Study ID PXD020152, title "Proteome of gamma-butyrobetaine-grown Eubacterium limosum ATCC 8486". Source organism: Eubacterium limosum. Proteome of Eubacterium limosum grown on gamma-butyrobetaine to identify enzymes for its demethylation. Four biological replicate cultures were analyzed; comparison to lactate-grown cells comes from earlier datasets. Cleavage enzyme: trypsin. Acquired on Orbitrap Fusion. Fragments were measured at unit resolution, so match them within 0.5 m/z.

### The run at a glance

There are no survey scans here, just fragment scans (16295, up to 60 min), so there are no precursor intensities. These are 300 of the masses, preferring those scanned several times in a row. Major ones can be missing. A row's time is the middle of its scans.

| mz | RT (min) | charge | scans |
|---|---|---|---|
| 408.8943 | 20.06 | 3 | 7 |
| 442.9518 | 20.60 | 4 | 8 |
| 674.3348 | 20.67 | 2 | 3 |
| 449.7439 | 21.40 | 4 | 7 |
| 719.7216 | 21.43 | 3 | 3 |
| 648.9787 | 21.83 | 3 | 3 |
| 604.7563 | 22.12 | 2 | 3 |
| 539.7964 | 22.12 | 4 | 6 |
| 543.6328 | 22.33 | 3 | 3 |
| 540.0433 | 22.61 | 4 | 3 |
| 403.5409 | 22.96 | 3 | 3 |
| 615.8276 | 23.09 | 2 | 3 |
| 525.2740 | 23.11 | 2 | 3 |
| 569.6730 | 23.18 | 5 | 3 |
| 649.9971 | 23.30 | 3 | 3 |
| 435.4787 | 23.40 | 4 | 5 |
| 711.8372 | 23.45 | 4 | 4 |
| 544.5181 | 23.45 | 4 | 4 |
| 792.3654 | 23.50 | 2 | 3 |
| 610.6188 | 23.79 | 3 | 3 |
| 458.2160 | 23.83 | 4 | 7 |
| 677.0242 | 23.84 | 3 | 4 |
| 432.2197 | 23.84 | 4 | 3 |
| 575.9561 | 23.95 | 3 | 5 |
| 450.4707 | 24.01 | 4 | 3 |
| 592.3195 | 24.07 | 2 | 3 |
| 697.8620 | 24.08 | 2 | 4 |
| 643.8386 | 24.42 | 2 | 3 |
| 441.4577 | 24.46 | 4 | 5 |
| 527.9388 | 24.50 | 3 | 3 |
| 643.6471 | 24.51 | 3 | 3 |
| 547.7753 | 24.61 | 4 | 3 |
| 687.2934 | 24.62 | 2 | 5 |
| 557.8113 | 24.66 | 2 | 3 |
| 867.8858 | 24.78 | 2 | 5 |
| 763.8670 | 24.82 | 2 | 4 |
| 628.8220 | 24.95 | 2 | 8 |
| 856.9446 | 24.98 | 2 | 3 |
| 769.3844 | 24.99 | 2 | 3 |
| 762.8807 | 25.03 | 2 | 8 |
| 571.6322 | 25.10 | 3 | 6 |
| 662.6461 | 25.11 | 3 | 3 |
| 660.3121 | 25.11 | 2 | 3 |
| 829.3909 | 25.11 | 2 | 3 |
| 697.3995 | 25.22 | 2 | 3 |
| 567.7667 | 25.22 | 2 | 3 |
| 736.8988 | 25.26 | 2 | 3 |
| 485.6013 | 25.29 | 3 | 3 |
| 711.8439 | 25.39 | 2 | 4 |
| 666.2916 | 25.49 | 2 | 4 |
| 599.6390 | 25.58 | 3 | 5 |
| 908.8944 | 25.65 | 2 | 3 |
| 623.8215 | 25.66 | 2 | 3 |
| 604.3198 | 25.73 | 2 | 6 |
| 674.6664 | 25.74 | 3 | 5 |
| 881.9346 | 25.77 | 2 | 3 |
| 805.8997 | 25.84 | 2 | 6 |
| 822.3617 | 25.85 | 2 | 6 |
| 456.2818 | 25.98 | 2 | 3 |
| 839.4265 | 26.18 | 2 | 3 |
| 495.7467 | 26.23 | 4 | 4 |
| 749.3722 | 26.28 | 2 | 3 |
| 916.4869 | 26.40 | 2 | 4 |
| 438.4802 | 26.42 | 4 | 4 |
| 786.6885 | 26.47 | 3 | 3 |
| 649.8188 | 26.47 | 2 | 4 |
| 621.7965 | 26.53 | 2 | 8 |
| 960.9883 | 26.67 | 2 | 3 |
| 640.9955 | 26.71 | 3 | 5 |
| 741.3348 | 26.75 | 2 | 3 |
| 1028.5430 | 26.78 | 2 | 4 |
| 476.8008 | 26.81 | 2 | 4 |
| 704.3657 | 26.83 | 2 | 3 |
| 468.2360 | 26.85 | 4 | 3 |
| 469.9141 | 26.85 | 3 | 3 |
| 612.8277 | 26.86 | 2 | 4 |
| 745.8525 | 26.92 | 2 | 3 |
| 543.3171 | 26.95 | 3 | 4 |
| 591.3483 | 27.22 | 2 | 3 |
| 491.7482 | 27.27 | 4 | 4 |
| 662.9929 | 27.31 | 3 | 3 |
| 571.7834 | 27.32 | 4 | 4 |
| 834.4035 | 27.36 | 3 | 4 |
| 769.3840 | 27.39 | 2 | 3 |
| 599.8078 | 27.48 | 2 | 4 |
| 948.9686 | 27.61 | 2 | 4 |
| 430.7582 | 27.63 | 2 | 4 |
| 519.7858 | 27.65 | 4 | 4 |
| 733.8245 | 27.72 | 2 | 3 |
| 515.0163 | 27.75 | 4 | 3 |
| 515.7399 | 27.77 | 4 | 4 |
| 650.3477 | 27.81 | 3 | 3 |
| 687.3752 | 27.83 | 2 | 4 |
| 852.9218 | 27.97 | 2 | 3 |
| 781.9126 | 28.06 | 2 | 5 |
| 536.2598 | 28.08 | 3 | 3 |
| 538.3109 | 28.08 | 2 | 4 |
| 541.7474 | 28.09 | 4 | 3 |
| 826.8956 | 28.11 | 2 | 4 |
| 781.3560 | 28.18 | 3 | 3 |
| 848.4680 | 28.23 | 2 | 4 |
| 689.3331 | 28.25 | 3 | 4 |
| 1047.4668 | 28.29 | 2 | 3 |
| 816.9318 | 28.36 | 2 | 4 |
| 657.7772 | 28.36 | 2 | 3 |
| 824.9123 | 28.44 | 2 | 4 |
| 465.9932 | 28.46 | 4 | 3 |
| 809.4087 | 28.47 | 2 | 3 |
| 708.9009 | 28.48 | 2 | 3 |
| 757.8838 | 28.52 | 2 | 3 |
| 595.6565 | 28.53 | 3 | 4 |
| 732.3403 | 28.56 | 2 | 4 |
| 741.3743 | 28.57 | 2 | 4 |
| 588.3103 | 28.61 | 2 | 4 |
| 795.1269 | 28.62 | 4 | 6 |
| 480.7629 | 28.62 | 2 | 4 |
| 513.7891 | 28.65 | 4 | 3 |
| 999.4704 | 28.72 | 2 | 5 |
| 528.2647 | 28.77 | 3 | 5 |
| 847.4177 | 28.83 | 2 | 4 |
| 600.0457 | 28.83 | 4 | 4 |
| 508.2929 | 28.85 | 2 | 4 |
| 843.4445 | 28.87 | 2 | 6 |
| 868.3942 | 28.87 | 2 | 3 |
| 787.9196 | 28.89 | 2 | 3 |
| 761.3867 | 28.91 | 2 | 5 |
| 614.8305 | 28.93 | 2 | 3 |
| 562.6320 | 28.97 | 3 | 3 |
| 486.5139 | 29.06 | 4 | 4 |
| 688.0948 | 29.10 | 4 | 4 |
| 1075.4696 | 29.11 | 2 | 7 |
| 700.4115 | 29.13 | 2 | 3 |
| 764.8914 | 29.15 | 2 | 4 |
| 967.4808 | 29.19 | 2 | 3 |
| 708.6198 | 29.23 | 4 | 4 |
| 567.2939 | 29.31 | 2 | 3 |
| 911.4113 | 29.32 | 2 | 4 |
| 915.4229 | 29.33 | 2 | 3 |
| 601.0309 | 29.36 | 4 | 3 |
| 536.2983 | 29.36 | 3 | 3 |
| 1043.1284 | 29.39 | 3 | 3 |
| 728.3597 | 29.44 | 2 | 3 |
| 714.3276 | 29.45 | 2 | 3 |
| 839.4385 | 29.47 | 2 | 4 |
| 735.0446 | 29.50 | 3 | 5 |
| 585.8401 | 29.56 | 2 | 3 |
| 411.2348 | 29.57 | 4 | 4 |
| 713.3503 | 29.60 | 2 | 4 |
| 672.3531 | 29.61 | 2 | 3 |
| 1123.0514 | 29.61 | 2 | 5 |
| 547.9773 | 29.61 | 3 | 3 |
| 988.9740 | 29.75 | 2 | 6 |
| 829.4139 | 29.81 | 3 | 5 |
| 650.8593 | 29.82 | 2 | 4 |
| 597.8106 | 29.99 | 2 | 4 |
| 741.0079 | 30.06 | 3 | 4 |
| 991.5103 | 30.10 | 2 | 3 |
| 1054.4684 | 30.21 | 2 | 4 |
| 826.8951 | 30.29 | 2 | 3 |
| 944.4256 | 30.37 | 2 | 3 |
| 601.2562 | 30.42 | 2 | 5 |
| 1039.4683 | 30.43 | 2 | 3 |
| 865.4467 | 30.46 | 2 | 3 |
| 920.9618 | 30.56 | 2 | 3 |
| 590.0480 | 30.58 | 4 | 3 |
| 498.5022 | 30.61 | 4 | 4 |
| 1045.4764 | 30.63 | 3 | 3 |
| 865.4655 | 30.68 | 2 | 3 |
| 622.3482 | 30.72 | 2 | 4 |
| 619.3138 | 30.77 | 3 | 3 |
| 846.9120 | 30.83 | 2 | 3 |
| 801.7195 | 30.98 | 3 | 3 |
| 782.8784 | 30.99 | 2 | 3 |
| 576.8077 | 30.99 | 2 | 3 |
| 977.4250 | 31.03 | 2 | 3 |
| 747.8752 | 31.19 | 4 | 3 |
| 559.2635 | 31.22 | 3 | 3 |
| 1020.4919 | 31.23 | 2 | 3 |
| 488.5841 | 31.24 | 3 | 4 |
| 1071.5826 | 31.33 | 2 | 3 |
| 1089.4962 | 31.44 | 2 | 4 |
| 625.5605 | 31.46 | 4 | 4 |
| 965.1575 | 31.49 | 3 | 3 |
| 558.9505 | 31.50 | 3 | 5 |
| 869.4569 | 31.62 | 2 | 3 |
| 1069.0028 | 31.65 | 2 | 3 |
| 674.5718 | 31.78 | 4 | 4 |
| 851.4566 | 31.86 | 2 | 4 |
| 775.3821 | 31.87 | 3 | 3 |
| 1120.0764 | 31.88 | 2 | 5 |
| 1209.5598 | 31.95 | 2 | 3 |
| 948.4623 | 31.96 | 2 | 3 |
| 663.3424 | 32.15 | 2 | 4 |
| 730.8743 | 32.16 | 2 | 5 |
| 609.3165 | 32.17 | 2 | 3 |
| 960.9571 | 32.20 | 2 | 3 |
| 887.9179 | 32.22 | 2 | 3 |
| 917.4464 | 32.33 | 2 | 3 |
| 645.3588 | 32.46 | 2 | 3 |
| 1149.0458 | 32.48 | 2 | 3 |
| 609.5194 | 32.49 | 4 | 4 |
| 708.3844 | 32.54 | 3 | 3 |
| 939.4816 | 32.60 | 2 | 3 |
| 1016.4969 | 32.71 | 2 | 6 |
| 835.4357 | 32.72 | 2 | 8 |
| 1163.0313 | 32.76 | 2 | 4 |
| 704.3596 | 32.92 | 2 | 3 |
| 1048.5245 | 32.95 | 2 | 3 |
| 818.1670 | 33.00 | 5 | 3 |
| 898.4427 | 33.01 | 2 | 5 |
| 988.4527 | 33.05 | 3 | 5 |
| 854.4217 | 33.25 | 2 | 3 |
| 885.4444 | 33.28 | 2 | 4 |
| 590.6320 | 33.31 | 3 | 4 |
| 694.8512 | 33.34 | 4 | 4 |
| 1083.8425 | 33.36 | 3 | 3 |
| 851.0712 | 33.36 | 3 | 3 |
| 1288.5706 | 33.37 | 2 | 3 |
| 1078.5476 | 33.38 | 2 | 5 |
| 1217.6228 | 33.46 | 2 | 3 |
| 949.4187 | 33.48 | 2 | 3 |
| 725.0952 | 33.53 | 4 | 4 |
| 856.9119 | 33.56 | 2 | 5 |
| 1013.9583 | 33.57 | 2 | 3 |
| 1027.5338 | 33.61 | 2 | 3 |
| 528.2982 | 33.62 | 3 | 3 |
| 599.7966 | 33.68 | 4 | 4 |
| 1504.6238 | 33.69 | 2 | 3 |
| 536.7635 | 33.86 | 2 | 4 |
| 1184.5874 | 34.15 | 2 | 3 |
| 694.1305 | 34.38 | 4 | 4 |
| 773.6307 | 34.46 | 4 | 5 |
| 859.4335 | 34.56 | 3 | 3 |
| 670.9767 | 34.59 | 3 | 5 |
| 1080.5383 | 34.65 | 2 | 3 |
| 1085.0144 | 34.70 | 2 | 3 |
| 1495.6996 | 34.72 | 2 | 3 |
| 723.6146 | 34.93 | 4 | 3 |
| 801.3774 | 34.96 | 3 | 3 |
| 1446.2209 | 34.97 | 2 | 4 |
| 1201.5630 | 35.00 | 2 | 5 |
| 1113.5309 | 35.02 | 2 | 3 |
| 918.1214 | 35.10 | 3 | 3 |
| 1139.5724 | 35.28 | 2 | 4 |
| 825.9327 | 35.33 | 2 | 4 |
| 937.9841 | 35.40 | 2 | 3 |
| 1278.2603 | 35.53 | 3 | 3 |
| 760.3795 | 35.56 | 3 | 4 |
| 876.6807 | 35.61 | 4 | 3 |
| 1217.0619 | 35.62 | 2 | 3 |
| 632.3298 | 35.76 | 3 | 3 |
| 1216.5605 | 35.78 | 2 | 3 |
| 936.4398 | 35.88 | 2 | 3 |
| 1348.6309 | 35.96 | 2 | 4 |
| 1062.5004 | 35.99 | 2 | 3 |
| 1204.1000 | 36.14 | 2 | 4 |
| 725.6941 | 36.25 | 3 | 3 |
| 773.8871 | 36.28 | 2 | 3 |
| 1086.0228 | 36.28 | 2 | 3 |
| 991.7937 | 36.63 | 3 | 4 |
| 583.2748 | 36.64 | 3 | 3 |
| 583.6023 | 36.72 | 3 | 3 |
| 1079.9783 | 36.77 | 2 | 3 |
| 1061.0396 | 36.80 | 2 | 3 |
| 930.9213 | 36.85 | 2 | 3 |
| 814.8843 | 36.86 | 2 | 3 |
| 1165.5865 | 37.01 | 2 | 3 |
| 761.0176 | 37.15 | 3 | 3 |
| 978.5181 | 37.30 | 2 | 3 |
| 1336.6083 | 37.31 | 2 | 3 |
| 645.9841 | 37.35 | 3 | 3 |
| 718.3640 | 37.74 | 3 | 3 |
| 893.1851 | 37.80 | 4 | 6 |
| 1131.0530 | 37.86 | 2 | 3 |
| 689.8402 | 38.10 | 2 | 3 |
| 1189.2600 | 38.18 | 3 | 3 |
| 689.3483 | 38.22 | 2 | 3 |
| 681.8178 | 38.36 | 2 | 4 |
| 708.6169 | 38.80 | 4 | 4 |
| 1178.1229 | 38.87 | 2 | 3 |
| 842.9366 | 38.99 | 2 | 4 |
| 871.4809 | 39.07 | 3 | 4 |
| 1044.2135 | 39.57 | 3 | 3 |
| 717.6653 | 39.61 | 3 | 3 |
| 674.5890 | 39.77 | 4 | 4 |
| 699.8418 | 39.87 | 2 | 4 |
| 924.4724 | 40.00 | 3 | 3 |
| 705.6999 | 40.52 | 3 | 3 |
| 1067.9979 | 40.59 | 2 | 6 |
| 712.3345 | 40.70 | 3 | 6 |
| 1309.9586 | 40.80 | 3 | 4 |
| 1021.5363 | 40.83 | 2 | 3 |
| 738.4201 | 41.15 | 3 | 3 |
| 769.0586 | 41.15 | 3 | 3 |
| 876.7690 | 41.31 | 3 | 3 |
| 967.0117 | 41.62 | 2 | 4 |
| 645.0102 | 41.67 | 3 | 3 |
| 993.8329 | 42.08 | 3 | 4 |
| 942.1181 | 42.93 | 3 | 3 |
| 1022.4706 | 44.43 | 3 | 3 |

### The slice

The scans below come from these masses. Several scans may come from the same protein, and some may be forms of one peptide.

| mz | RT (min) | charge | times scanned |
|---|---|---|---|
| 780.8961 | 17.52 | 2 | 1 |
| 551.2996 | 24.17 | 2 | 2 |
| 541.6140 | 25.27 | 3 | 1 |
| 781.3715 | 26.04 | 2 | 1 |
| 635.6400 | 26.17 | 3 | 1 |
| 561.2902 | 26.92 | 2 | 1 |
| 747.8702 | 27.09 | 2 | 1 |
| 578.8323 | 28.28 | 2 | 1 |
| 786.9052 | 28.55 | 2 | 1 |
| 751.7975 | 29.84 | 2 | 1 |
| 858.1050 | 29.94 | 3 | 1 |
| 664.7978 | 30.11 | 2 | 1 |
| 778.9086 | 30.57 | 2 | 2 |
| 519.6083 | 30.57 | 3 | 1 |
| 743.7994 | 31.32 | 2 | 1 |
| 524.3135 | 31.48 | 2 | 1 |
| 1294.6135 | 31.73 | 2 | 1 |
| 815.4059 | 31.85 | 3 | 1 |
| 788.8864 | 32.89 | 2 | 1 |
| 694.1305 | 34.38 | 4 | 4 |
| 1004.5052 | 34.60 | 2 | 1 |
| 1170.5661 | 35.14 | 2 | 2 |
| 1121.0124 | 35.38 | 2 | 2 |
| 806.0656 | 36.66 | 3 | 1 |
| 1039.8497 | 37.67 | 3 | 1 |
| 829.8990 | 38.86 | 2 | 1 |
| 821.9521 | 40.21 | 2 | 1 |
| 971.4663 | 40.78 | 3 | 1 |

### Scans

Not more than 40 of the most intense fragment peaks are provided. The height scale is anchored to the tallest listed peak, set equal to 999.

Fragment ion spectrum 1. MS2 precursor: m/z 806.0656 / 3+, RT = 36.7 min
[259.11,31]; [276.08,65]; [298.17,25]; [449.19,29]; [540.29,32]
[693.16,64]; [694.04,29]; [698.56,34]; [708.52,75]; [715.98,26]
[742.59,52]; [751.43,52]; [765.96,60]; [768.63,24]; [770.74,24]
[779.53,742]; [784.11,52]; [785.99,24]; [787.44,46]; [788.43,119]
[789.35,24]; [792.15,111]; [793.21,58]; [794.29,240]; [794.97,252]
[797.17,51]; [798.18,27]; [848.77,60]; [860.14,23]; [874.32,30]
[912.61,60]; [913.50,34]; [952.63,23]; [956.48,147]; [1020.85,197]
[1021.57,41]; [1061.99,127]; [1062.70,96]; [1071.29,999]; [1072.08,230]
Peptide: FQTESQLVVADMDVEAILHDR (prob. 0.99)
Protein: Glutamine-dependent NAD(+) synthetase (nadE, A0AAC9QSX5)
Peak labels: 1071.29 is y19(2+); 1020.85 is y18(2+); 956.48 is y17(2+); 1061.99 is y19-H2O(2+); 792.15 is y14(2+); 276.08 is b2; 848.77 is y15(2+); 912.61 is y16(2+); 742.59 is y13(2+); 540.29 is y4; 259.11 is b2-NH3; 952.63 is y8

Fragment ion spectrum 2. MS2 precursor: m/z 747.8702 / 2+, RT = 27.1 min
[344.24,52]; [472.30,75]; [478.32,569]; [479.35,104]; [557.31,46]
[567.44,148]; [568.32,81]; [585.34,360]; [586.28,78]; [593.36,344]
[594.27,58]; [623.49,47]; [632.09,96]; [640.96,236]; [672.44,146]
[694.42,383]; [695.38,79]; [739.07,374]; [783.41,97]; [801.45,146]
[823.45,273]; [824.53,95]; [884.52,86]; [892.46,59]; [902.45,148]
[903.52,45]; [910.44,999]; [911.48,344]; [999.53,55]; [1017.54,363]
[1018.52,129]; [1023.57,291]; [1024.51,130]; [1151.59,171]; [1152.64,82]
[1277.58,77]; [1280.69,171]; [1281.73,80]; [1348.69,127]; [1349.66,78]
Peptide: TLEQLSETDPYAK (prob. 0.99)
Protein: Nitroreductase family protein (B2M23_16820, A0AAC9QWV9)
Peak labels: 910.44 is y8; 478.32 is y4; 694.42 is y6; 739.07 is precursor-H2O(2+); 1017.54 is b9; 585.34 is b5; 911.48 is y8 M+1; 593.36 is y5; 1023.57 is y9; 823.45 is y7; 640.96 is y11(2+); 1280.69 is y11; 1151.59 is y10; 567.44 is b5-H2O or y10-H2O(2+); 902.45 is b8; 672.44 is b6; 801.45 is b7; 1024.51 is y9 M+1; 1018.52 is b9 M+1; 1348.69 is b12; 479.35 is y4 M+1; 783.41 is b7-H2O; 632.09 is y11-H2O(2+); 824.53 is y7 M+1; 884.52 is b8-H2O; 1152.64 is y10 M+1; 1281.73 is y11 M+1; 695.38 is y6 M+1; 586.28 is b5 M+1; 1349.66 is b12 M+1; 1277.58 is b11; 472.30 is b4; 892.46 is y8-H2O; 594.27 is y5 M+1; 999.53 is b9-H2O; 344.24 is b3; 557.31 is a5; 903.52 is b8 M+1

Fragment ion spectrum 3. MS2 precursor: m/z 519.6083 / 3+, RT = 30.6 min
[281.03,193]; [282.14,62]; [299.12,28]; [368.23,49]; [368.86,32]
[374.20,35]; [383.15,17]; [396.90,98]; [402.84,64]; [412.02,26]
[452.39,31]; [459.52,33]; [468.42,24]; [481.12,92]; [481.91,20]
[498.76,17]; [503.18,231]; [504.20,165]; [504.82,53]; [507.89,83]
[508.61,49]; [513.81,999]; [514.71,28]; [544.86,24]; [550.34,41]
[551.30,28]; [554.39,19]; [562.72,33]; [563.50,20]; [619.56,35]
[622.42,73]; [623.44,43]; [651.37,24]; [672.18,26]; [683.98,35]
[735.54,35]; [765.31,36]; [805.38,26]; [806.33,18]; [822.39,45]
Peptide: VPAAIVALGNTDEMR (prob. 0.99)
Protein: Nitroreductase family protein (B2M23_16820, A0AAC9QWV9)
Peak labels: 513.81 is precursor-H2O(3+); 396.90 is b9(2+); 622.42 is b7; 822.39 is y7; 550.34 is y4; 765.31 is y6; 735.54 is b8; 452.39 is b5; 805.38 is y7-NH3; 651.37 is y5; 468.42 is y8(2+)

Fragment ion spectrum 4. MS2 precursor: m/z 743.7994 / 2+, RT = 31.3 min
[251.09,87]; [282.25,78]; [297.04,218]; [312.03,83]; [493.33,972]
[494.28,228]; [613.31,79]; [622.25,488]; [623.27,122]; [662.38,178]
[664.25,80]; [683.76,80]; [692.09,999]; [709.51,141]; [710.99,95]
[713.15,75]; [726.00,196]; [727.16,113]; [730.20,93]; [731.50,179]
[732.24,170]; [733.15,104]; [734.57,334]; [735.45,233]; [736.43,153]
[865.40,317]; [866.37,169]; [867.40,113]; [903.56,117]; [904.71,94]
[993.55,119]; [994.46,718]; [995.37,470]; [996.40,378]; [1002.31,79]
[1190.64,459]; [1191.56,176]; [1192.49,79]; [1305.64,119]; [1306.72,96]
Peptide: MVMDC[+57.0215]VEEPVDY (prob. 0.90)
Protein: Microcompartment protein EutL (eutL, A0AAC9QXG6)
Peak labels: 493.33 is y4; 994.46 is b8; 622.25 is y5; 995.37 is b8 M+1; 1190.64 is b10; 734.57 is precursor-H2O(2+); 865.40 is b7; 494.28 is y4 M+1; 1191.56 is b10 M+1; 866.37 is b7 M+1; 623.27 is y5 M+1; 1305.64 is b11; 1306.72 is b11 M+1

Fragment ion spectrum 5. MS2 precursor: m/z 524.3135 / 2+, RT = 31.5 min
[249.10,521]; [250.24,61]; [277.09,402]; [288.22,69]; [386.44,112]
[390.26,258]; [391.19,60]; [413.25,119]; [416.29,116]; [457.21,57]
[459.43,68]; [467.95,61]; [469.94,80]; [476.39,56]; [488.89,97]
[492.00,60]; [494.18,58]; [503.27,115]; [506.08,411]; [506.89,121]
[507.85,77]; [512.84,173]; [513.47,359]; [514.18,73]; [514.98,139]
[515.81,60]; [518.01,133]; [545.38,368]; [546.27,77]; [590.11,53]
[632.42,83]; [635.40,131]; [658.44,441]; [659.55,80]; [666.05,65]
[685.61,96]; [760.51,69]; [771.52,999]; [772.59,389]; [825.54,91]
Peptide: IYLLEQIR (prob. 0.99)
Protein: Exopolyphosphatase (B2M23_02025, A0AAC9QRM2)
Peak labels: 771.52 is y6; 249.10 is a2; 658.44 is y5; 277.09 is b2; 772.59 is y6 M+1; 545.38 is y4; 390.26 is b3; 416.29 is y3; 503.27 is b4; 386.44 is y6(2+); 632.42 is b5; 659.55 is y5 M+1; 546.27 is y4 M+1; 760.51 is b6; 288.22 is y2; 467.95 is y7(2+); 391.19 is b3 M+1

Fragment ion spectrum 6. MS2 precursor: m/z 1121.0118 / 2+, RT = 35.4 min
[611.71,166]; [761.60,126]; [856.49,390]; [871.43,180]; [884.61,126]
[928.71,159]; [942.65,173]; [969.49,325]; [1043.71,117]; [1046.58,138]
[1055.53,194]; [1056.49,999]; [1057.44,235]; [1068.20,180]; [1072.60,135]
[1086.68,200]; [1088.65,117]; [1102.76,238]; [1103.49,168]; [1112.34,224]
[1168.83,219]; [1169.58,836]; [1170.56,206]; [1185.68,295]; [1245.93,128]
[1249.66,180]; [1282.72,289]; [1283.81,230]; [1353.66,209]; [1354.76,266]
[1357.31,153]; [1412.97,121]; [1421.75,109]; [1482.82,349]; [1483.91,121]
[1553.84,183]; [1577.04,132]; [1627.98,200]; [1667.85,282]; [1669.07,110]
Peptide: VGDC[+57.0215]AANAEAILSLC[+57.0215]AESFDK (prob. 0.90)
Protein: Glutamine-dependent NAD(+) synthetase (nadE, A0AAC9QSX5)
Peak labels: 1056.49 is y9; 1169.58 is y10; 856.49 is y7; 1482.82 is y13; 969.49 is y8; 1185.68 is b12; 1282.72 is y11; 1667.85 is y15; 1057.44 is y9 M+1; 1283.81 is y11 M+1; 1112.34 is precursor-H2O(2+); 1353.66 is y12; 1170.56 is y10 M+1; 1055.53 is b11-NH3; 1553.84 is y14; 871.43 is b9-NH3; 1072.60 is b11; 1483.91 is y13 M+1

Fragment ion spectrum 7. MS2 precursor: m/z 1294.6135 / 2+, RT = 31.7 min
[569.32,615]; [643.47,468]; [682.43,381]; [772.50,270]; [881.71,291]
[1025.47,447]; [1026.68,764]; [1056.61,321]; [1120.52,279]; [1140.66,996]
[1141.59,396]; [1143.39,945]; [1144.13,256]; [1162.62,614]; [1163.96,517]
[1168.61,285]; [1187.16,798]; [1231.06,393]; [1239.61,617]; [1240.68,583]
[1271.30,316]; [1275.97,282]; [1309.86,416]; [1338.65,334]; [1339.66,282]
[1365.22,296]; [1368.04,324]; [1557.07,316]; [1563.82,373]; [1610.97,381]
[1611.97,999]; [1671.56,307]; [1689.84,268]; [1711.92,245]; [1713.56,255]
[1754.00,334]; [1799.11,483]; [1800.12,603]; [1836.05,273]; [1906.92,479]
Peptide: TNSPFLESTGSQVVDGSQALAYC[+57.0215]R with an M+1 precursor (prob. 0.75) or TN[+0.9840]SPFLESTGSQVVDGSQALAYC[+57.0215]R (prob. 0.15)
Protein: Transcriptional regulator (B2M23_07315, A0AAC9QT81)
Peak labels (first sequence): 1140.66 is y10; 1143.39 is y21(2+); 1239.61 is y11; 569.32 is y4; 1800.12 is y17 M+1; 1240.68 is y11 M+1; 1799.11 is y17; 643.47 is b6-NH3; 1025.47 is y9; 1141.59 is y10 M+1; 682.43 is y5; 1610.97 is y15; 1338.65 is y12; 881.71 is y7; 1339.66 is y12 M+1; 772.50 is b7-NH3; 1689.84 is b17-NH3; 1711.92 is y16

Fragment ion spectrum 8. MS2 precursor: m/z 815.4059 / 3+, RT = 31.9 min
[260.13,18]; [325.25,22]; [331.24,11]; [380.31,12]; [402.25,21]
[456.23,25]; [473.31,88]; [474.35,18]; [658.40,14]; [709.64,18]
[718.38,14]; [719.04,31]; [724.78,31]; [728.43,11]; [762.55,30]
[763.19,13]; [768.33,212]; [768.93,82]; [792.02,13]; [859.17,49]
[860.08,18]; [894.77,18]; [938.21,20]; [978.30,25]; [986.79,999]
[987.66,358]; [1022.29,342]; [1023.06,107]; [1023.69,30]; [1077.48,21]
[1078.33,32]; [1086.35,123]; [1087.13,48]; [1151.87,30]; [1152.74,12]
Peptide: AAMQAPSAGNQRPWEFIVVEDK (prob. 0.90)
Protein: Nitroreductase family protein (B2M23_16820, A0AAC9QWV9)
Peak labels: 986.79 is y17(2+); 1022.29 is y18(2+); 768.33 is y20(3+) or b9-NH3; 1086.35 is y19(2+); 859.17 is y14(2+); 1151.87 is y20(2+); 456.23 is b5-NH3; 402.25 is b4; 938.21 is y16(2+); 728.43 is b8

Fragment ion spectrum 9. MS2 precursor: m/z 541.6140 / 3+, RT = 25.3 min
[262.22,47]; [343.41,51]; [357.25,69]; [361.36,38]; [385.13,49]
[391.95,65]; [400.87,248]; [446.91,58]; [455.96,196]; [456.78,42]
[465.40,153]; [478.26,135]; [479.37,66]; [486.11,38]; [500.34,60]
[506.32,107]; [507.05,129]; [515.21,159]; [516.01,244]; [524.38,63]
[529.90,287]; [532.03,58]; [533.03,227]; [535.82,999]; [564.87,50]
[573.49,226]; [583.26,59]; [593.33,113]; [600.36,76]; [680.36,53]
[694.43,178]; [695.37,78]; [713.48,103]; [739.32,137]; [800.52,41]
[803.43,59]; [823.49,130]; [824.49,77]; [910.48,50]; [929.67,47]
Relative to scan 2, this peptide measures about 128.09 Da heavier. Recurring here: that scan's y4, y5, y6, y7 and y8. Moved by the same mass: that scan's b4 to 600.36 (b5 here), b5 to 713.48 (b6 here), b6 to 800.52 (b7 here), b7 to 929.67 (b8 here).
Peptide: KTLEQLSETDPYAK (prob. 0.99)
Protein: Nitroreductase family protein (B2M23_16820, A0AAC9QWV9)
Peak labels: 535.82 is precursor-H2O(3+); 400.87 is b7(2+); 516.01 is b9(2+); 573.49 is b10(2+); 455.96 is y8(2+); 694.43 is y6; 465.40 is b8(2+); 478.26 is y4; 823.49 is y7; 507.05 is b9-H2O(2+); 593.33 is y5; 713.48 is b6; 824.49 is y7 M+1; 600.36 is b5; 357.25 is b6(2+); 583.26 is b5-NH3; 343.41 is b3; 910.48 is y8; 929.67 is b8; 800.52 is b7

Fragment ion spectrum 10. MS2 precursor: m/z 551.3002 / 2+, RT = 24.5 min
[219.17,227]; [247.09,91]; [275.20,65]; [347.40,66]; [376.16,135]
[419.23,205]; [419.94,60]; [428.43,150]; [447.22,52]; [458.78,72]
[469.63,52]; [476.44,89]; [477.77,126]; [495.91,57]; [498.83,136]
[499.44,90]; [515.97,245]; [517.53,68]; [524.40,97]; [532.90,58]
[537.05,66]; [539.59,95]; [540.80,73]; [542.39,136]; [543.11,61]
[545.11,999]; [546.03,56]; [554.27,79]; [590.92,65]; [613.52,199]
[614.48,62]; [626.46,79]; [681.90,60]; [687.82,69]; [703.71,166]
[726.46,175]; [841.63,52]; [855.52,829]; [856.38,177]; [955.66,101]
Peptide: FVELHESLK (prob. 0.99)
Protein: Exopolyphosphatase (B2M23_02025, A0AAC9QRM2)
Peak labels: 855.52 is y7; 219.17 is a2; 613.52 is y5; 856.38 is y7 M+1; 726.46 is y6; 428.43 is y7(2+); 542.39 is precursor-H2O(2+); 376.16 is b3; 477.77 is y8(2+); 955.66 is b8; 247.09 is b2; 476.44 is y4; 626.46 is b5; 347.40 is y3; 614.48 is y5 M+1

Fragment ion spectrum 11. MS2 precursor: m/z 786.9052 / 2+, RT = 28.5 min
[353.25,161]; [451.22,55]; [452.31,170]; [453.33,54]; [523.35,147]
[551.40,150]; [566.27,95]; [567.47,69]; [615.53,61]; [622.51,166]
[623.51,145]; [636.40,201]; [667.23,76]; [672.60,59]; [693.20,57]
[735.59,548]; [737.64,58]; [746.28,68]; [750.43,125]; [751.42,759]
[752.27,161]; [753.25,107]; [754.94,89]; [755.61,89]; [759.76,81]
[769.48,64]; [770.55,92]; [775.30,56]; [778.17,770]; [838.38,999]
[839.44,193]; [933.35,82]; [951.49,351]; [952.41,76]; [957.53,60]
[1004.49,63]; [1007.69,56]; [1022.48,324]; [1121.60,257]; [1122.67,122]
Compared with scan 3, the neutral mass is about 15.99 Da heavier. The peaks in common include that scan's b5, b7 and b8. Shifted by that mass: scan 3's y4 to 566.27, y5 to 667.23, y7 to 838.38.
Peptide: VPAAIVALGNTDEM[+15.9949]R (prob. 0.99)
Protein: Nitroreductase family protein (B2M23_16820, A0AAC9QWV9)
Peak labels: 838.38 is y7; 778.17 is precursor-H2O(2+); 735.59 is b8; 951.49 is y8; 1022.48 is y9; 1121.60 is y10; 839.44 is y7 M+1; 452.31 is b5; 622.51 is b7; 551.40 is b6; 523.35 is a6; 1122.67 is b12; 566.27 is y4; 667.23 is y5; 952.41 is y8 M+1; 1004.49 is y9-H2O; 737.64 is y14(2+); 1007.69 is b11; 451.22 is y3; 453.33 is b5 M+1

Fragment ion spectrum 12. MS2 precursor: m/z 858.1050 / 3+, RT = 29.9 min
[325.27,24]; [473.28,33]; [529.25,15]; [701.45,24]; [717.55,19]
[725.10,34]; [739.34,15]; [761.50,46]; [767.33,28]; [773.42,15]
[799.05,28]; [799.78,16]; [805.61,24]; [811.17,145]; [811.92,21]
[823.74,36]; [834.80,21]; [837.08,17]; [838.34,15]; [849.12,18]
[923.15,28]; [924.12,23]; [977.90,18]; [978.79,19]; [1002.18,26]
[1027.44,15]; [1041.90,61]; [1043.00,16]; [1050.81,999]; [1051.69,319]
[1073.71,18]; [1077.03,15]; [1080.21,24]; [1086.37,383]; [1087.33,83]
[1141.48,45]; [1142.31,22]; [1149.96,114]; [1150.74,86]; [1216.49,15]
Against scan 8, the neutral mass is about 128.10 Da heavier. Moved by the same mass, divided by the ion's charge: scan 8's y14(2+) to 923.15 (y15(2+) here), y16(2+) to 1002.18 (y17(2+) here), y17(2+) to 1050.81 (y18(2+) here), y18(2+) to 1086.37 (y19(2+) here).
Peptide: AAMQAPSAGNQRPWEFIVVEDKK (prob. 0.90)
Protein: Nitroreductase family protein (B2M23_16820, A0AAC9QWV9)
Peak labels: 1050.81 is y18(2+); 1086.37 is y19(2+); 811.17 is y21(3+); 1149.96 is y20(2+) or b21(2+); 473.28 is b5; 923.15 is y15(2+); 1002.18 is y17(2+); 1027.44 is b11

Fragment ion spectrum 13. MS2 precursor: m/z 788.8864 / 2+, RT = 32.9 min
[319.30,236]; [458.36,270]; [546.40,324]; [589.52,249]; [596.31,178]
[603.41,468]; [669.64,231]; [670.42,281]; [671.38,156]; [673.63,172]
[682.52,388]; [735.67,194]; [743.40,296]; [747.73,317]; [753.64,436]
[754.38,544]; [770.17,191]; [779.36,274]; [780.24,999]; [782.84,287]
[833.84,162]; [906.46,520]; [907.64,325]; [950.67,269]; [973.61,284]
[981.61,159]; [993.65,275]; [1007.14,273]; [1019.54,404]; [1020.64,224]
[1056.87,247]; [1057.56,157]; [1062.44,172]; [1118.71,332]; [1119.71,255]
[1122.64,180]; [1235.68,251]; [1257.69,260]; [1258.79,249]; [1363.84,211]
Peptide: NVQLESYFFNTSK (prob. 0.99)
Protein: Exopolyphosphatase (B2M23_02025, A0AAC9QRM2)
Peak labels: 780.24 is precursor-H2O(2+); 906.46 is y7; 682.52 is y11(2+); 907.64 is y7 M+1; 743.40 is y6; 993.65 is y8; 1235.68 is y10; 1363.84 is y11; 1122.64 is y9; 596.31 is y5; 981.61 is b8

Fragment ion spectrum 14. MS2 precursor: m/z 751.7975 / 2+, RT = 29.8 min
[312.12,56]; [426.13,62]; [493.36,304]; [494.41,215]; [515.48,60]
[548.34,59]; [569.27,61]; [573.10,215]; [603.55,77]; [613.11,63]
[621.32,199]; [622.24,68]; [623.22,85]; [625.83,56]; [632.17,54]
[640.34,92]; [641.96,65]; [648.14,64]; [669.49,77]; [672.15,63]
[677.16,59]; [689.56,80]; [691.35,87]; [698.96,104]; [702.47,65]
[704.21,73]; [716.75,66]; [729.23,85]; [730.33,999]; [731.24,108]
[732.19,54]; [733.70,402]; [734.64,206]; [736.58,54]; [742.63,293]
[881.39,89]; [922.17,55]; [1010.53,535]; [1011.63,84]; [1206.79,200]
Peptide: M[+15.9949]VMDC[+57.0215]VEEPVDY (prob. 0.65) or MVM[+15.9949]DC[+57.0215]VEEPVDY (prob. 0.25)
Protein: Microcompartment protein EutL (eutL, A0AAC9QXG6)
Peak labels (first sequence): 1010.53 is y8; 493.36 is y4 or b4; 742.63 is precursor-H2O(2+); 1206.79 is b10; 881.39 is b7; 1011.63 is y8 M+1

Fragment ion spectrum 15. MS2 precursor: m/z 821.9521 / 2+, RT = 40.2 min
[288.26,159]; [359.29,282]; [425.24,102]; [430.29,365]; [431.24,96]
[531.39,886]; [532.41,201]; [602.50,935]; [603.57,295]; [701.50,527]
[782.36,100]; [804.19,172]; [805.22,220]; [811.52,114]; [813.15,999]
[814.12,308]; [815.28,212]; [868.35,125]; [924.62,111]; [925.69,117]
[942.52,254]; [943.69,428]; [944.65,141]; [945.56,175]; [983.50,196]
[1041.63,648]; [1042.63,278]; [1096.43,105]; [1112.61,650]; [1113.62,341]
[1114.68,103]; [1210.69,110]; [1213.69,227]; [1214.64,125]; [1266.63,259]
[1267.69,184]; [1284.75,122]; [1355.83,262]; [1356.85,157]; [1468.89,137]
Peptide: ASAVEEIEIVATAALR (prob. 0.99)
Protein: Exopolyphosphatase (B2M23_02025, A0AAC9QRM2)
Peak labels: 813.15 is precursor-H2O(2+); 602.50 is y6; 531.39 is y5; 1112.61 is b11; 1041.63 is b10; 701.50 is y7; 943.69 is y9; 430.29 is y4; 1113.62 is b11 M+1; 603.57 is y6 M+1; 359.29 is y3; 1042.63 is b10 M+1; 1355.83 is b14; 1266.63 is b13-H2O; 942.52 is b9; 1213.69 is b12; 532.41 is y5 M+1; 1267.69 is b13-H2O M+1; 288.26 is y2; 1356.85 is b14 M+1; 944.65 is y9 M+1; 1468.89 is b15; 1214.64 is b12 M+1; 1284.75 is b13; 925.69 is y9-H2O; 811.52 is b8-H2O; 924.62 is b9-H2O; 431.24 is y4 M+1

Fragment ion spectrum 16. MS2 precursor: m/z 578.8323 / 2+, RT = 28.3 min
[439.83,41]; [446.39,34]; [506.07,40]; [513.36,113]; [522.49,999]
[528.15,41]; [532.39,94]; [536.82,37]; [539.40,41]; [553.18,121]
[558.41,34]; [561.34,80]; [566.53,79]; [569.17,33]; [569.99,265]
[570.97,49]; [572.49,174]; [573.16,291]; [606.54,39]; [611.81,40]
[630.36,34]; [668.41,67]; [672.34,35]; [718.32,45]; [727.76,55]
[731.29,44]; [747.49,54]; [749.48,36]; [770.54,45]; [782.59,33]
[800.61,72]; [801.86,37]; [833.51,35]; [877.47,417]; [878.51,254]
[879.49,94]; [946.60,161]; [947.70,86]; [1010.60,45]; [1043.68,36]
Peptide: LPGGTTLAALDK (prob. 0.99)
Protein: Pyrroline-5-carboxylate reductase (proC, A0AAC9QS26)
Peak labels: 522.49 is y11(2+); 877.47 is b10-H2O; 569.99 is precursor-H2O(2+); 878.51 is b10-H2O M+1; 946.60 is y10; 513.36 is y11-H2O(2+); 947.70 is y10 M+1; 1010.60 is b11; 1043.68 is y11; 630.36 is y6; 446.39 is y4; 782.59 is b9

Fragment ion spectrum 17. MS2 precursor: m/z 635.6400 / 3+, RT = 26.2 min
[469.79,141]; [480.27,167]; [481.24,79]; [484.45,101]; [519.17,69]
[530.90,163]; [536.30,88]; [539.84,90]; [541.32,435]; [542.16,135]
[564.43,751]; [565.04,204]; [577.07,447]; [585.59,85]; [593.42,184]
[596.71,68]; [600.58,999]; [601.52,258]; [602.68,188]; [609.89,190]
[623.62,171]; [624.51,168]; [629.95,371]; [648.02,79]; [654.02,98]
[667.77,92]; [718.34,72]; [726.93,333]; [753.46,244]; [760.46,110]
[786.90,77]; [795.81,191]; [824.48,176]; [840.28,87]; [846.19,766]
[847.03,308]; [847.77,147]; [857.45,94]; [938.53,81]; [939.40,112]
Peptide: TITHFTEHNAC[+57.0215]LFSAR (prob. 0.99)
Protein: Microcompartment protein EutL (eutL, A0AAC9QXG6)
Peak labels: 846.19 is y14(2+); 564.43 is y14(3+); 577.07 is b10(2+); 541.32 is b9(2+); 629.95 is precursor-H2O(3+); 726.93 is y12(2+); 753.46 is y6; 593.42 is y5; 824.48 is y7; 480.27 is y4; 469.79 is y8(2+); 484.45 is b8(2+); 938.53 is y8; 648.02 is b11-H2O(2+)

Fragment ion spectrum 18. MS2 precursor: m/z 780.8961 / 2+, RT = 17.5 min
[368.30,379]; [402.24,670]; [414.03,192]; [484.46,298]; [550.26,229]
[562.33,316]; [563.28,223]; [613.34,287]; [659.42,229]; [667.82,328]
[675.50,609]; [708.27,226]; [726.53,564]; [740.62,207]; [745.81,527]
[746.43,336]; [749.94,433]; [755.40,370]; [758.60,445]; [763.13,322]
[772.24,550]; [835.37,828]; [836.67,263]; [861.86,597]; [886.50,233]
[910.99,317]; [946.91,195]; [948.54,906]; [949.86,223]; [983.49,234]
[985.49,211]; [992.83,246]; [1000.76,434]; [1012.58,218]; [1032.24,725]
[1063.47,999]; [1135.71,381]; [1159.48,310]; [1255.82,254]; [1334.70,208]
Peptide: ILEAADLC[+57.0215]IC[+57.0215]VGAR (prob. 0.99)
Protein: Acetolactate synthase (B2M23_10110, A0AAC9QXK5)
Peak labels: 1063.47 is y9; 948.54 is y8; 835.37 is y7; 402.24 is y4; 675.50 is y6; 726.53 is b7; 772.24 is precursor-H2O(2+); 667.82 is y12(2+); 562.33 is y5; 1159.48 is b10; 613.34 is b6; 886.50 is b8; 1334.70 is y12

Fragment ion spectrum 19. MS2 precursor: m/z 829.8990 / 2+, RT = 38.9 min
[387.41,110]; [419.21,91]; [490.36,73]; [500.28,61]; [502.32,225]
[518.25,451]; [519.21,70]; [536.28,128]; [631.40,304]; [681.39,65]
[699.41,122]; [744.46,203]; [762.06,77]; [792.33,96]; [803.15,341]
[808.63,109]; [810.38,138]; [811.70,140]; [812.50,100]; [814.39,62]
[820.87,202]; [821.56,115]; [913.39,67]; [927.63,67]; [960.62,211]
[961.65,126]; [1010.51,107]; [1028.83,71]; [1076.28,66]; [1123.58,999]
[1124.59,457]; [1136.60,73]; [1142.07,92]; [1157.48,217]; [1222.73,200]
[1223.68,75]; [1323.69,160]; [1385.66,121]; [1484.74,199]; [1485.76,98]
Peptide: N[+0.9840]GYTVYESIEDLVR (prob. 0.95)
Protein: Pyrroline-5-carboxylate reductase (proC, A0AAC9QS26)
Peak labels: 1123.58 is y9; 1124.59 is y9 M+1; 518.25 is b5-H2O; 631.40 is y5; 502.32 is y4; 1157.48 is b10; 960.62 is y8; 744.46 is y6; 820.87 is precursor-H2O(2+); 1222.73 is y10; 1484.74 is b13; 1323.69 is y11; 810.38 is b7-H2O; 536.28 is b5; 961.65 is y8 M+1; 699.41 is b6; 1385.66 is b12; 387.41 is y3; 1010.51 is b9-H2O; 1485.76 is b13 M+1; 419.21 is b4-H2O; 1223.68 is y10 M+1; 681.39 is b6-H2O; 814.39 is y7-NH3

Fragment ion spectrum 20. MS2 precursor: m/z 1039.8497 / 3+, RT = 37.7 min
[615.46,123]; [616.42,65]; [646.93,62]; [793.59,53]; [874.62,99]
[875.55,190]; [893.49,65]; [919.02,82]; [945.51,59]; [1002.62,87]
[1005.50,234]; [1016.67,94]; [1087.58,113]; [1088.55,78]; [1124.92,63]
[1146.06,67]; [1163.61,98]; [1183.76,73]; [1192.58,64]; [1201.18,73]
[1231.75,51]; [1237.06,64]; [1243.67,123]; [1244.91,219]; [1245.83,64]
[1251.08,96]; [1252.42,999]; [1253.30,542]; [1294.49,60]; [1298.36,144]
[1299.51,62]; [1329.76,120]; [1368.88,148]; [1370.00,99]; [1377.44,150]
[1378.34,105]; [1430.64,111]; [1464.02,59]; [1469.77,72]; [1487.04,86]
Peptide: EGDEAYKPQSGGNPAFTPALAAAVEVSEALK (prob. 0.90)
Protein: HesA/MoeB/ThiF family protein (PTZ04_12085, A0ABT5URG5)
Peak labels: 875.55 is b17(2+); 1368.88 is y14; 1329.76 is b27(2+); 1430.64 is b14; 874.62 is y8; 1370.00 is y14 M+1; 1016.67 is y10; 1183.76 is y12-NH3; 1469.77 is y15; 1237.06 is b25(2+); 945.51 is y9; 793.59 is b7

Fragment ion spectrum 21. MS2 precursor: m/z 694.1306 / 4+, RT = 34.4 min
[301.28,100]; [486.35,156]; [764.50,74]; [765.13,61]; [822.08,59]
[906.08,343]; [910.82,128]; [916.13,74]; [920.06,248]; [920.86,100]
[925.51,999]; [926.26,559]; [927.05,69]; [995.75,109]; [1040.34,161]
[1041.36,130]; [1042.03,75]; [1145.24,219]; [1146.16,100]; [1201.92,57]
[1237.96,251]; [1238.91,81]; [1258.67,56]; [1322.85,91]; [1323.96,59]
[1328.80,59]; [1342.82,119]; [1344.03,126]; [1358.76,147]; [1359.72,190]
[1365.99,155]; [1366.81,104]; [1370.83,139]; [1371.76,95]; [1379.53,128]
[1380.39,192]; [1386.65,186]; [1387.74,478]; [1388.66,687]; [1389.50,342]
Peptide: unidentified

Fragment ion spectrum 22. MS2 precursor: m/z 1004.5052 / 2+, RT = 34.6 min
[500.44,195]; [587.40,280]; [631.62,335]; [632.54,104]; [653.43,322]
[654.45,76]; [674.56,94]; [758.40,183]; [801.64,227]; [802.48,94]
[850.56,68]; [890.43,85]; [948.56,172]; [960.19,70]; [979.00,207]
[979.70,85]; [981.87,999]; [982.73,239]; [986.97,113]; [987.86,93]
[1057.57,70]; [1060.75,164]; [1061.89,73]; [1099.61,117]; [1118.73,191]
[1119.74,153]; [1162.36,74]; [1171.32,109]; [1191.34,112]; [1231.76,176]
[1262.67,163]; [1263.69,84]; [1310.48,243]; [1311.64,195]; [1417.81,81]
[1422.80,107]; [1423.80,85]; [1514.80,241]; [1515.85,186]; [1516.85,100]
Peptide: SGVYSPGEIGIFDVSPEVR (prob. 0.99)
Protein: Pyrroline-5-carboxylate reductase (proC, A0AAC9QS26)
Peak labels: 587.40 is y5; 1514.80 is y14; 801.64 is y7 or y15(2+); 500.44 is y4; 1118.73 is y10; 1515.85 is y14 M+1; 1231.76 is y11; 948.56 is y8; 1060.75 is b11; 1119.74 is y10 M+1; 890.43 is b9; 1417.81 is y13; 1061.89 is b11 M+1

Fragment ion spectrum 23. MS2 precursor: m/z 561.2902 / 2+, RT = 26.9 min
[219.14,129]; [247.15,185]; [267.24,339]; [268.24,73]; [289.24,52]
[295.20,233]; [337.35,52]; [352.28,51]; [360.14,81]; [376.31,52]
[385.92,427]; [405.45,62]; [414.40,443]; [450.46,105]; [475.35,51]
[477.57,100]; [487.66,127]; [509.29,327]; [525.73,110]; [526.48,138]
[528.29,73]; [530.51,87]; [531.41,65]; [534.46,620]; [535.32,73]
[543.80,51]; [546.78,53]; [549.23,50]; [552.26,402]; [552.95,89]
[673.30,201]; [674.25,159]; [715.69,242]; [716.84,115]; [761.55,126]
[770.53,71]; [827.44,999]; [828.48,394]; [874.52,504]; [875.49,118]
Peptide: FFGPPTVSNR (prob. 0.99)
Protein: Microcompartment protein EutL (eutL, A0AAC9QXG6)
Peak labels: 827.44 is y8; 414.40 is y8(2+); 385.92 is y7(2+); 552.26 is precursor-H2O(2+); 828.48 is y8 M+1; 267.24 is a2; 295.20 is b2; 673.30 is y6; 487.66 is y9(2+); 528.29 is b5-H2O; 770.53 is y7; 376.31 is y3; 289.24 is y2; 337.35 is y6(2+); 475.35 is y4; 352.28 is b3

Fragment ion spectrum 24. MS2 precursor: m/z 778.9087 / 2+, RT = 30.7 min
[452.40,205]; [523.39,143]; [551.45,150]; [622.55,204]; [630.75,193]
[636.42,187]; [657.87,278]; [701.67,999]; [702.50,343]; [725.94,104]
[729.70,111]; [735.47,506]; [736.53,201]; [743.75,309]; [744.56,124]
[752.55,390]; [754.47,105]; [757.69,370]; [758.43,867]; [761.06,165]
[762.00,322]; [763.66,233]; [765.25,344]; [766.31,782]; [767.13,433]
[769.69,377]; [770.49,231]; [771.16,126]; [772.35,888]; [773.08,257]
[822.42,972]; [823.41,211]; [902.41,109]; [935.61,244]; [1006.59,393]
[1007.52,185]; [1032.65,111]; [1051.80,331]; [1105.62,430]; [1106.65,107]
Same neutral mass as scan 3, at another charge and at about the same time. Shared peaks include that scan's b5, b7, b8 and y7.
Peptide: VPAAIVALGNTDEMR (prob. 0.99)
Protein: Nitroreductase family protein (B2M23_16820, A0AAC9QWV9)
Peak labels: 822.42 is y7; 735.47 is b8; 1105.62 is y10; 1006.59 is y9; 769.69 is precursor-H2O(2+); 935.61 is y8; 823.41 is y7 M+1; 452.40 is b5; 622.55 is b7; 736.53 is b8 M+1; 636.42 is y12-H2O(2+); 1007.52 is y9 M+1; 551.45 is b6; 523.39 is a6; 729.70 is y14(2+); 1106.65 is y10 M+1

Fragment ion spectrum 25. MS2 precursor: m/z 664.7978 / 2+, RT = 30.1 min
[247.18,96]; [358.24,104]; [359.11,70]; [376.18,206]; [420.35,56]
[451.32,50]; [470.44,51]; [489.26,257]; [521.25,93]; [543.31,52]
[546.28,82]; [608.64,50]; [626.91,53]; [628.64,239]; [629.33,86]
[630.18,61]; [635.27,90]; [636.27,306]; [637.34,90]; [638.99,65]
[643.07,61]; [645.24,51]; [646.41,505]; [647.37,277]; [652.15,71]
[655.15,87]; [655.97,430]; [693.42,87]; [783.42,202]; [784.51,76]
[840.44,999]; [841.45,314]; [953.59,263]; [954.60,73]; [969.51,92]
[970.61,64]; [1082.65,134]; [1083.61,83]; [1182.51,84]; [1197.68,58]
Peptide: MDELGFDTC[+57.0215]LK (prob. 0.99)
Protein: Pyrroline-5-carboxylate reductase (proC, A0AAC9QS26)
Peak labels: 840.44 is y7; 655.97 is precursor-H2O(2+); 841.45 is y7 M+1; 636.27 is y5; 953.59 is y8; 489.26 is b4; 376.18 is b3; 783.42 is y6; 1082.65 is y9; 358.24 is b3-H2O; 247.18 is b2; 521.25 is y4; 637.34 is y5 M+1; 693.42 is b6; 1182.51 is b10; 1083.61 is y9 M+1; 546.28 is b5; 784.51 is y6 M+1; 954.60 is y8 M+1; 1197.68 is y10; 420.35 is y3

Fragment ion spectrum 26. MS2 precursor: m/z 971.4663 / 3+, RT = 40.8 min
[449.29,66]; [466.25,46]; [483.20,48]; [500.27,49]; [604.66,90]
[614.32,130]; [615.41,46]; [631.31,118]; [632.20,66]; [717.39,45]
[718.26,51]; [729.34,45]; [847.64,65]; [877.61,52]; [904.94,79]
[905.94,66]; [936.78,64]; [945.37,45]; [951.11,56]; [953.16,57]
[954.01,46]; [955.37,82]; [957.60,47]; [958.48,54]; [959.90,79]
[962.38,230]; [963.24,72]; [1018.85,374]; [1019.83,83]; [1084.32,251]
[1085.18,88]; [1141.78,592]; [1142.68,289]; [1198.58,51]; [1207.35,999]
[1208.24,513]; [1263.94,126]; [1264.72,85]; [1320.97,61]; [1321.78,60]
Peptide: GTNNLMDMINDMELIHIDIDPAEIGK (prob. 0.99)
Protein: Acetolactate synthase (B2M23_10110, A0AAC9QXK5)
Peak labels: 1207.35 is y21(2+); 1141.78 is y20(2+); 1018.85 is y18(2+); 1084.32 is y19(2+); 962.38 is y17(2+) or a9; 614.32 is y6; 1263.94 is y22(2+); 631.31 is b6; 604.66 is y11(2+); 904.94 is y16(2+); 847.64 is y15(2+); 483.20 is b5-NH3; 957.60 is y9; 615.41 is y6 M+1

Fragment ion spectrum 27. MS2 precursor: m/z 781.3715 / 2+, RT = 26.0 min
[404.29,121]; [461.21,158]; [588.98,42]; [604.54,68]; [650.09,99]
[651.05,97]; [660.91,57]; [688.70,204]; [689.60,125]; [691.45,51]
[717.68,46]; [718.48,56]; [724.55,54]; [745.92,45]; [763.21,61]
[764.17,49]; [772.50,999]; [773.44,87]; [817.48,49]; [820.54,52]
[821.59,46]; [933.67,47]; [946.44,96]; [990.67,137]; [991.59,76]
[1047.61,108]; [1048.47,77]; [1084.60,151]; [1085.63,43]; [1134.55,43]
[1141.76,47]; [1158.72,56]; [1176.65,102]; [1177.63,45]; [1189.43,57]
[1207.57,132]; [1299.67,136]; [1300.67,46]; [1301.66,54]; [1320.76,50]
Peptide: QLLC[+57.0215]TEENIGC[+57.0215]PK (prob. 0.99)
Protein: HesA/MoeB/ThiF family protein (PTZ04_12085, A0ABT5URG5)
Peak labels: 772.50 is precursor-H2O(2+); 688.70 is y6; 461.21 is y4; 1084.60 is b9-NH3; 1207.57 is y10; 404.29 is y3; 1047.61 is y9; 946.44 is y8; 1048.47 is y9 M+1; 604.54 is y10(2+); 660.91 is y11(2+); 1189.43 is y10-H2O; 1158.72 is b10; 1301.66 is b11-NH3; 1320.76 is y11; 817.48 is y7; 1141.76 is b10-NH3; 1085.63 is b9-NH3 M+1

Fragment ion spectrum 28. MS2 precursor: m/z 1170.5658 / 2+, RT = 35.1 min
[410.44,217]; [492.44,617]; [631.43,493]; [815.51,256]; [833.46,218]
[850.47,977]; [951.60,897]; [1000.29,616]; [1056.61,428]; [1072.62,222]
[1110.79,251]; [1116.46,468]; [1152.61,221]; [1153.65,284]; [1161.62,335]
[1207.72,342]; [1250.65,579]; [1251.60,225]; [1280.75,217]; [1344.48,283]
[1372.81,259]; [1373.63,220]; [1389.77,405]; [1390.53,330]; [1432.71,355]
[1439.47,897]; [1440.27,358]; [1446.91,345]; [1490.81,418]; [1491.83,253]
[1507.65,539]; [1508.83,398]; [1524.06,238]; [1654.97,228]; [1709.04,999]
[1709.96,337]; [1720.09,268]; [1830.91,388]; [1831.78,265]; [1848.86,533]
Peptide: DLIGTDAFQEADITGATEPFTK (prob. 0.90)
Protein: Acetolactate synthase (B2M23_10110, A0AAC9QXK5)
Peak labels: 850.47 is y8; 951.60 is y9; 492.44 is y4; 1000.29 is y19(2+); 1250.65 is y12; 1507.65 is y14; 1848.86 is b18; 1056.61 is y20(2+); 1490.81 is b14; 1389.77 is b13; 1508.83 is y14 M+1; 1830.91 is b18-H2O; 1720.09 is b17; 1831.78 is b18-H2O M+1; 1372.81 is b13-NH3; 815.51 is b8-H2O; 1491.83 is b14 M+1; 1654.97 is y15; 1251.60 is y12 M+1; 1072.62 is b10-H2O; 1373.63 is b13-NH3 M+1; 833.46 is b8

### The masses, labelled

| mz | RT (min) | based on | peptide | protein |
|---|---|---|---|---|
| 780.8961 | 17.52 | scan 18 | ILEAADLC[+57.0215]IC[+57.0215]VGAR | Acetolactate synthase (A0AAC9QXK5) |
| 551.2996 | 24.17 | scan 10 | FVELHESLK | Exopolyphosphatase (A0AAC9QRM2) |
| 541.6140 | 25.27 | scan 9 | KTLEQLSETDPYAK | Nitroreductase family protein (A0AAC9QWV9) |
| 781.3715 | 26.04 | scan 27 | QLLC[+57.0215]TEENIGC[+57.0215]PK | HesA/MoeB/ThiF family protein (A0ABT5URG5) |
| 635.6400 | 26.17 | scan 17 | TITHFTEHNAC[+57.0215]LFSAR | eutL |
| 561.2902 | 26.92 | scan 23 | FFGPPTVSNR | eutL |
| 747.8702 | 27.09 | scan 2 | TLEQLSETDPYAK | Nitroreductase family protein (A0AAC9QWV9) |
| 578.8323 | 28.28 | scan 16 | LPGGTTLAALDK | proC |
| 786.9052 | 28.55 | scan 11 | VPAAIVALGNTDEM[+15.9949]R | Nitroreductase family protein (A0AAC9QWV9) |
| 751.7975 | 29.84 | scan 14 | M[+15.9949]VMDC[+57.0215]VEEPVDY (site uncertain) | eutL |
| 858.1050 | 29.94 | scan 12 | AAMQAPSAGNQRPWEFIVVEDKK | Nitroreductase family protein (A0AAC9QWV9) |
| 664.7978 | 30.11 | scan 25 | MDELGFDTC[+57.0215]LK | proC |
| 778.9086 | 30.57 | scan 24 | VPAAIVALGNTDEMR | Nitroreductase family protein (A0AAC9QWV9) |
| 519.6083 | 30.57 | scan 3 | VPAAIVALGNTDEMR | Nitroreductase family protein (A0AAC9QWV9) |
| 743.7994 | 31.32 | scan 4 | MVMDC[+57.0215]VEEPVDY | eutL |
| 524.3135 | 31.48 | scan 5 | IYLLEQIR | Exopolyphosphatase (A0AAC9QRM2) |
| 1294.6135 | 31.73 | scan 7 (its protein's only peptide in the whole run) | TNSPFLESTGSQVVDGSQALAYC[+57.0215]R with an M+1 precursor (uncertain) | Transcriptional regulator (A0AAC9QT81) (rests on one peptide) |
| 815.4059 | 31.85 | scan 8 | AAMQAPSAGNQRPWEFIVVEDK | Nitroreductase family protein (A0AAC9QWV9) |
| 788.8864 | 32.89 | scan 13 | NVQLESYFFNTSK | Exopolyphosphatase (A0AAC9QRM2) |
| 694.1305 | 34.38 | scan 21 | no label | - |
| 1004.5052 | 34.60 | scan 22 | SGVYSPGEIGIFDVSPEVR | proC |
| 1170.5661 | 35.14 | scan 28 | DLIGTDAFQEADITGATEPFTK | Acetolactate synthase (A0AAC9QXK5) |
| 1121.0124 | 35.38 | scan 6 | VGDC[+57.0215]AANAEAILSLC[+57.0215]AESFDK | nadE |
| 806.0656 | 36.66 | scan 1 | FQTESQLVVADMDVEAILHDR | nadE |
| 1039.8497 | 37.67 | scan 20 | EGDEAYKPQSGGNPAFTPALAAAVEVSEALK | HesA/MoeB/ThiF family protein (A0ABT5URG5) |
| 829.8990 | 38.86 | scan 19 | N[+0.9840]GYTVYESIEDLVR | proC |
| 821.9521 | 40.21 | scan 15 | ASAVEEIEIVATAALR | Exopolyphosphatase (A0AAC9QRM2) |
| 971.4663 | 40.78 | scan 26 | GTNNLMDMINDMELIHIDIDPAEIGK | Acetolactate synthase (A0AAC9QXK5) |

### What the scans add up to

- Scans 1 and 6: 2 peptides of Glutamine-dependent NAD(+) synthetase (nadE, A0AAC9QSX5). These scans cover residues 18-38 and 259-279 of its 649 residues.
- Scans 2, 3, 8, 9, 11, 12 and 24: 5 peptides of Nitroreductase family protein (B2M23_16820, A0AAC9QWV9). These scans cover residues 29-64 and 69-83 of its 169 residues.
- Scans 4, 14, 17 and 23: 3 peptides of Microcompartment protein EutL (eutL, A0AAC9QXG6). These scans cover residues 98-113, 172-181 and 203-214 of its 214 residues.
- Scans 5, 10, 13 and 15: 4 peptides of Exopolyphosphatase (B2M23_02025, A0AAC9QRM2). These scans cover residues 110-125, 131-138, 283-291 and 523-535 of its 555 residues.
- Scans 16, 19, 22 and 25: 4 peptides of Pyrroline-5-carboxylate reductase (proC, A0AAC9QS26). These scans cover residues 24-42, 48-61 and 230-252 of its 268 residues.
- Scans 18, 26 and 28: 3 peptides of Acetolactate synthase (B2M23_10110, A0AAC9QXK5). These scans cover residues 102-123, 264-277 and 282-307 of its 545 residues.
- Scans 20 and 27: 2 peptides of HesA/MoeB/ThiF family protein (PTZ04_12085, A0ABT5URG5). These scans cover residues 68-80 and 173-203 of its 231 residues.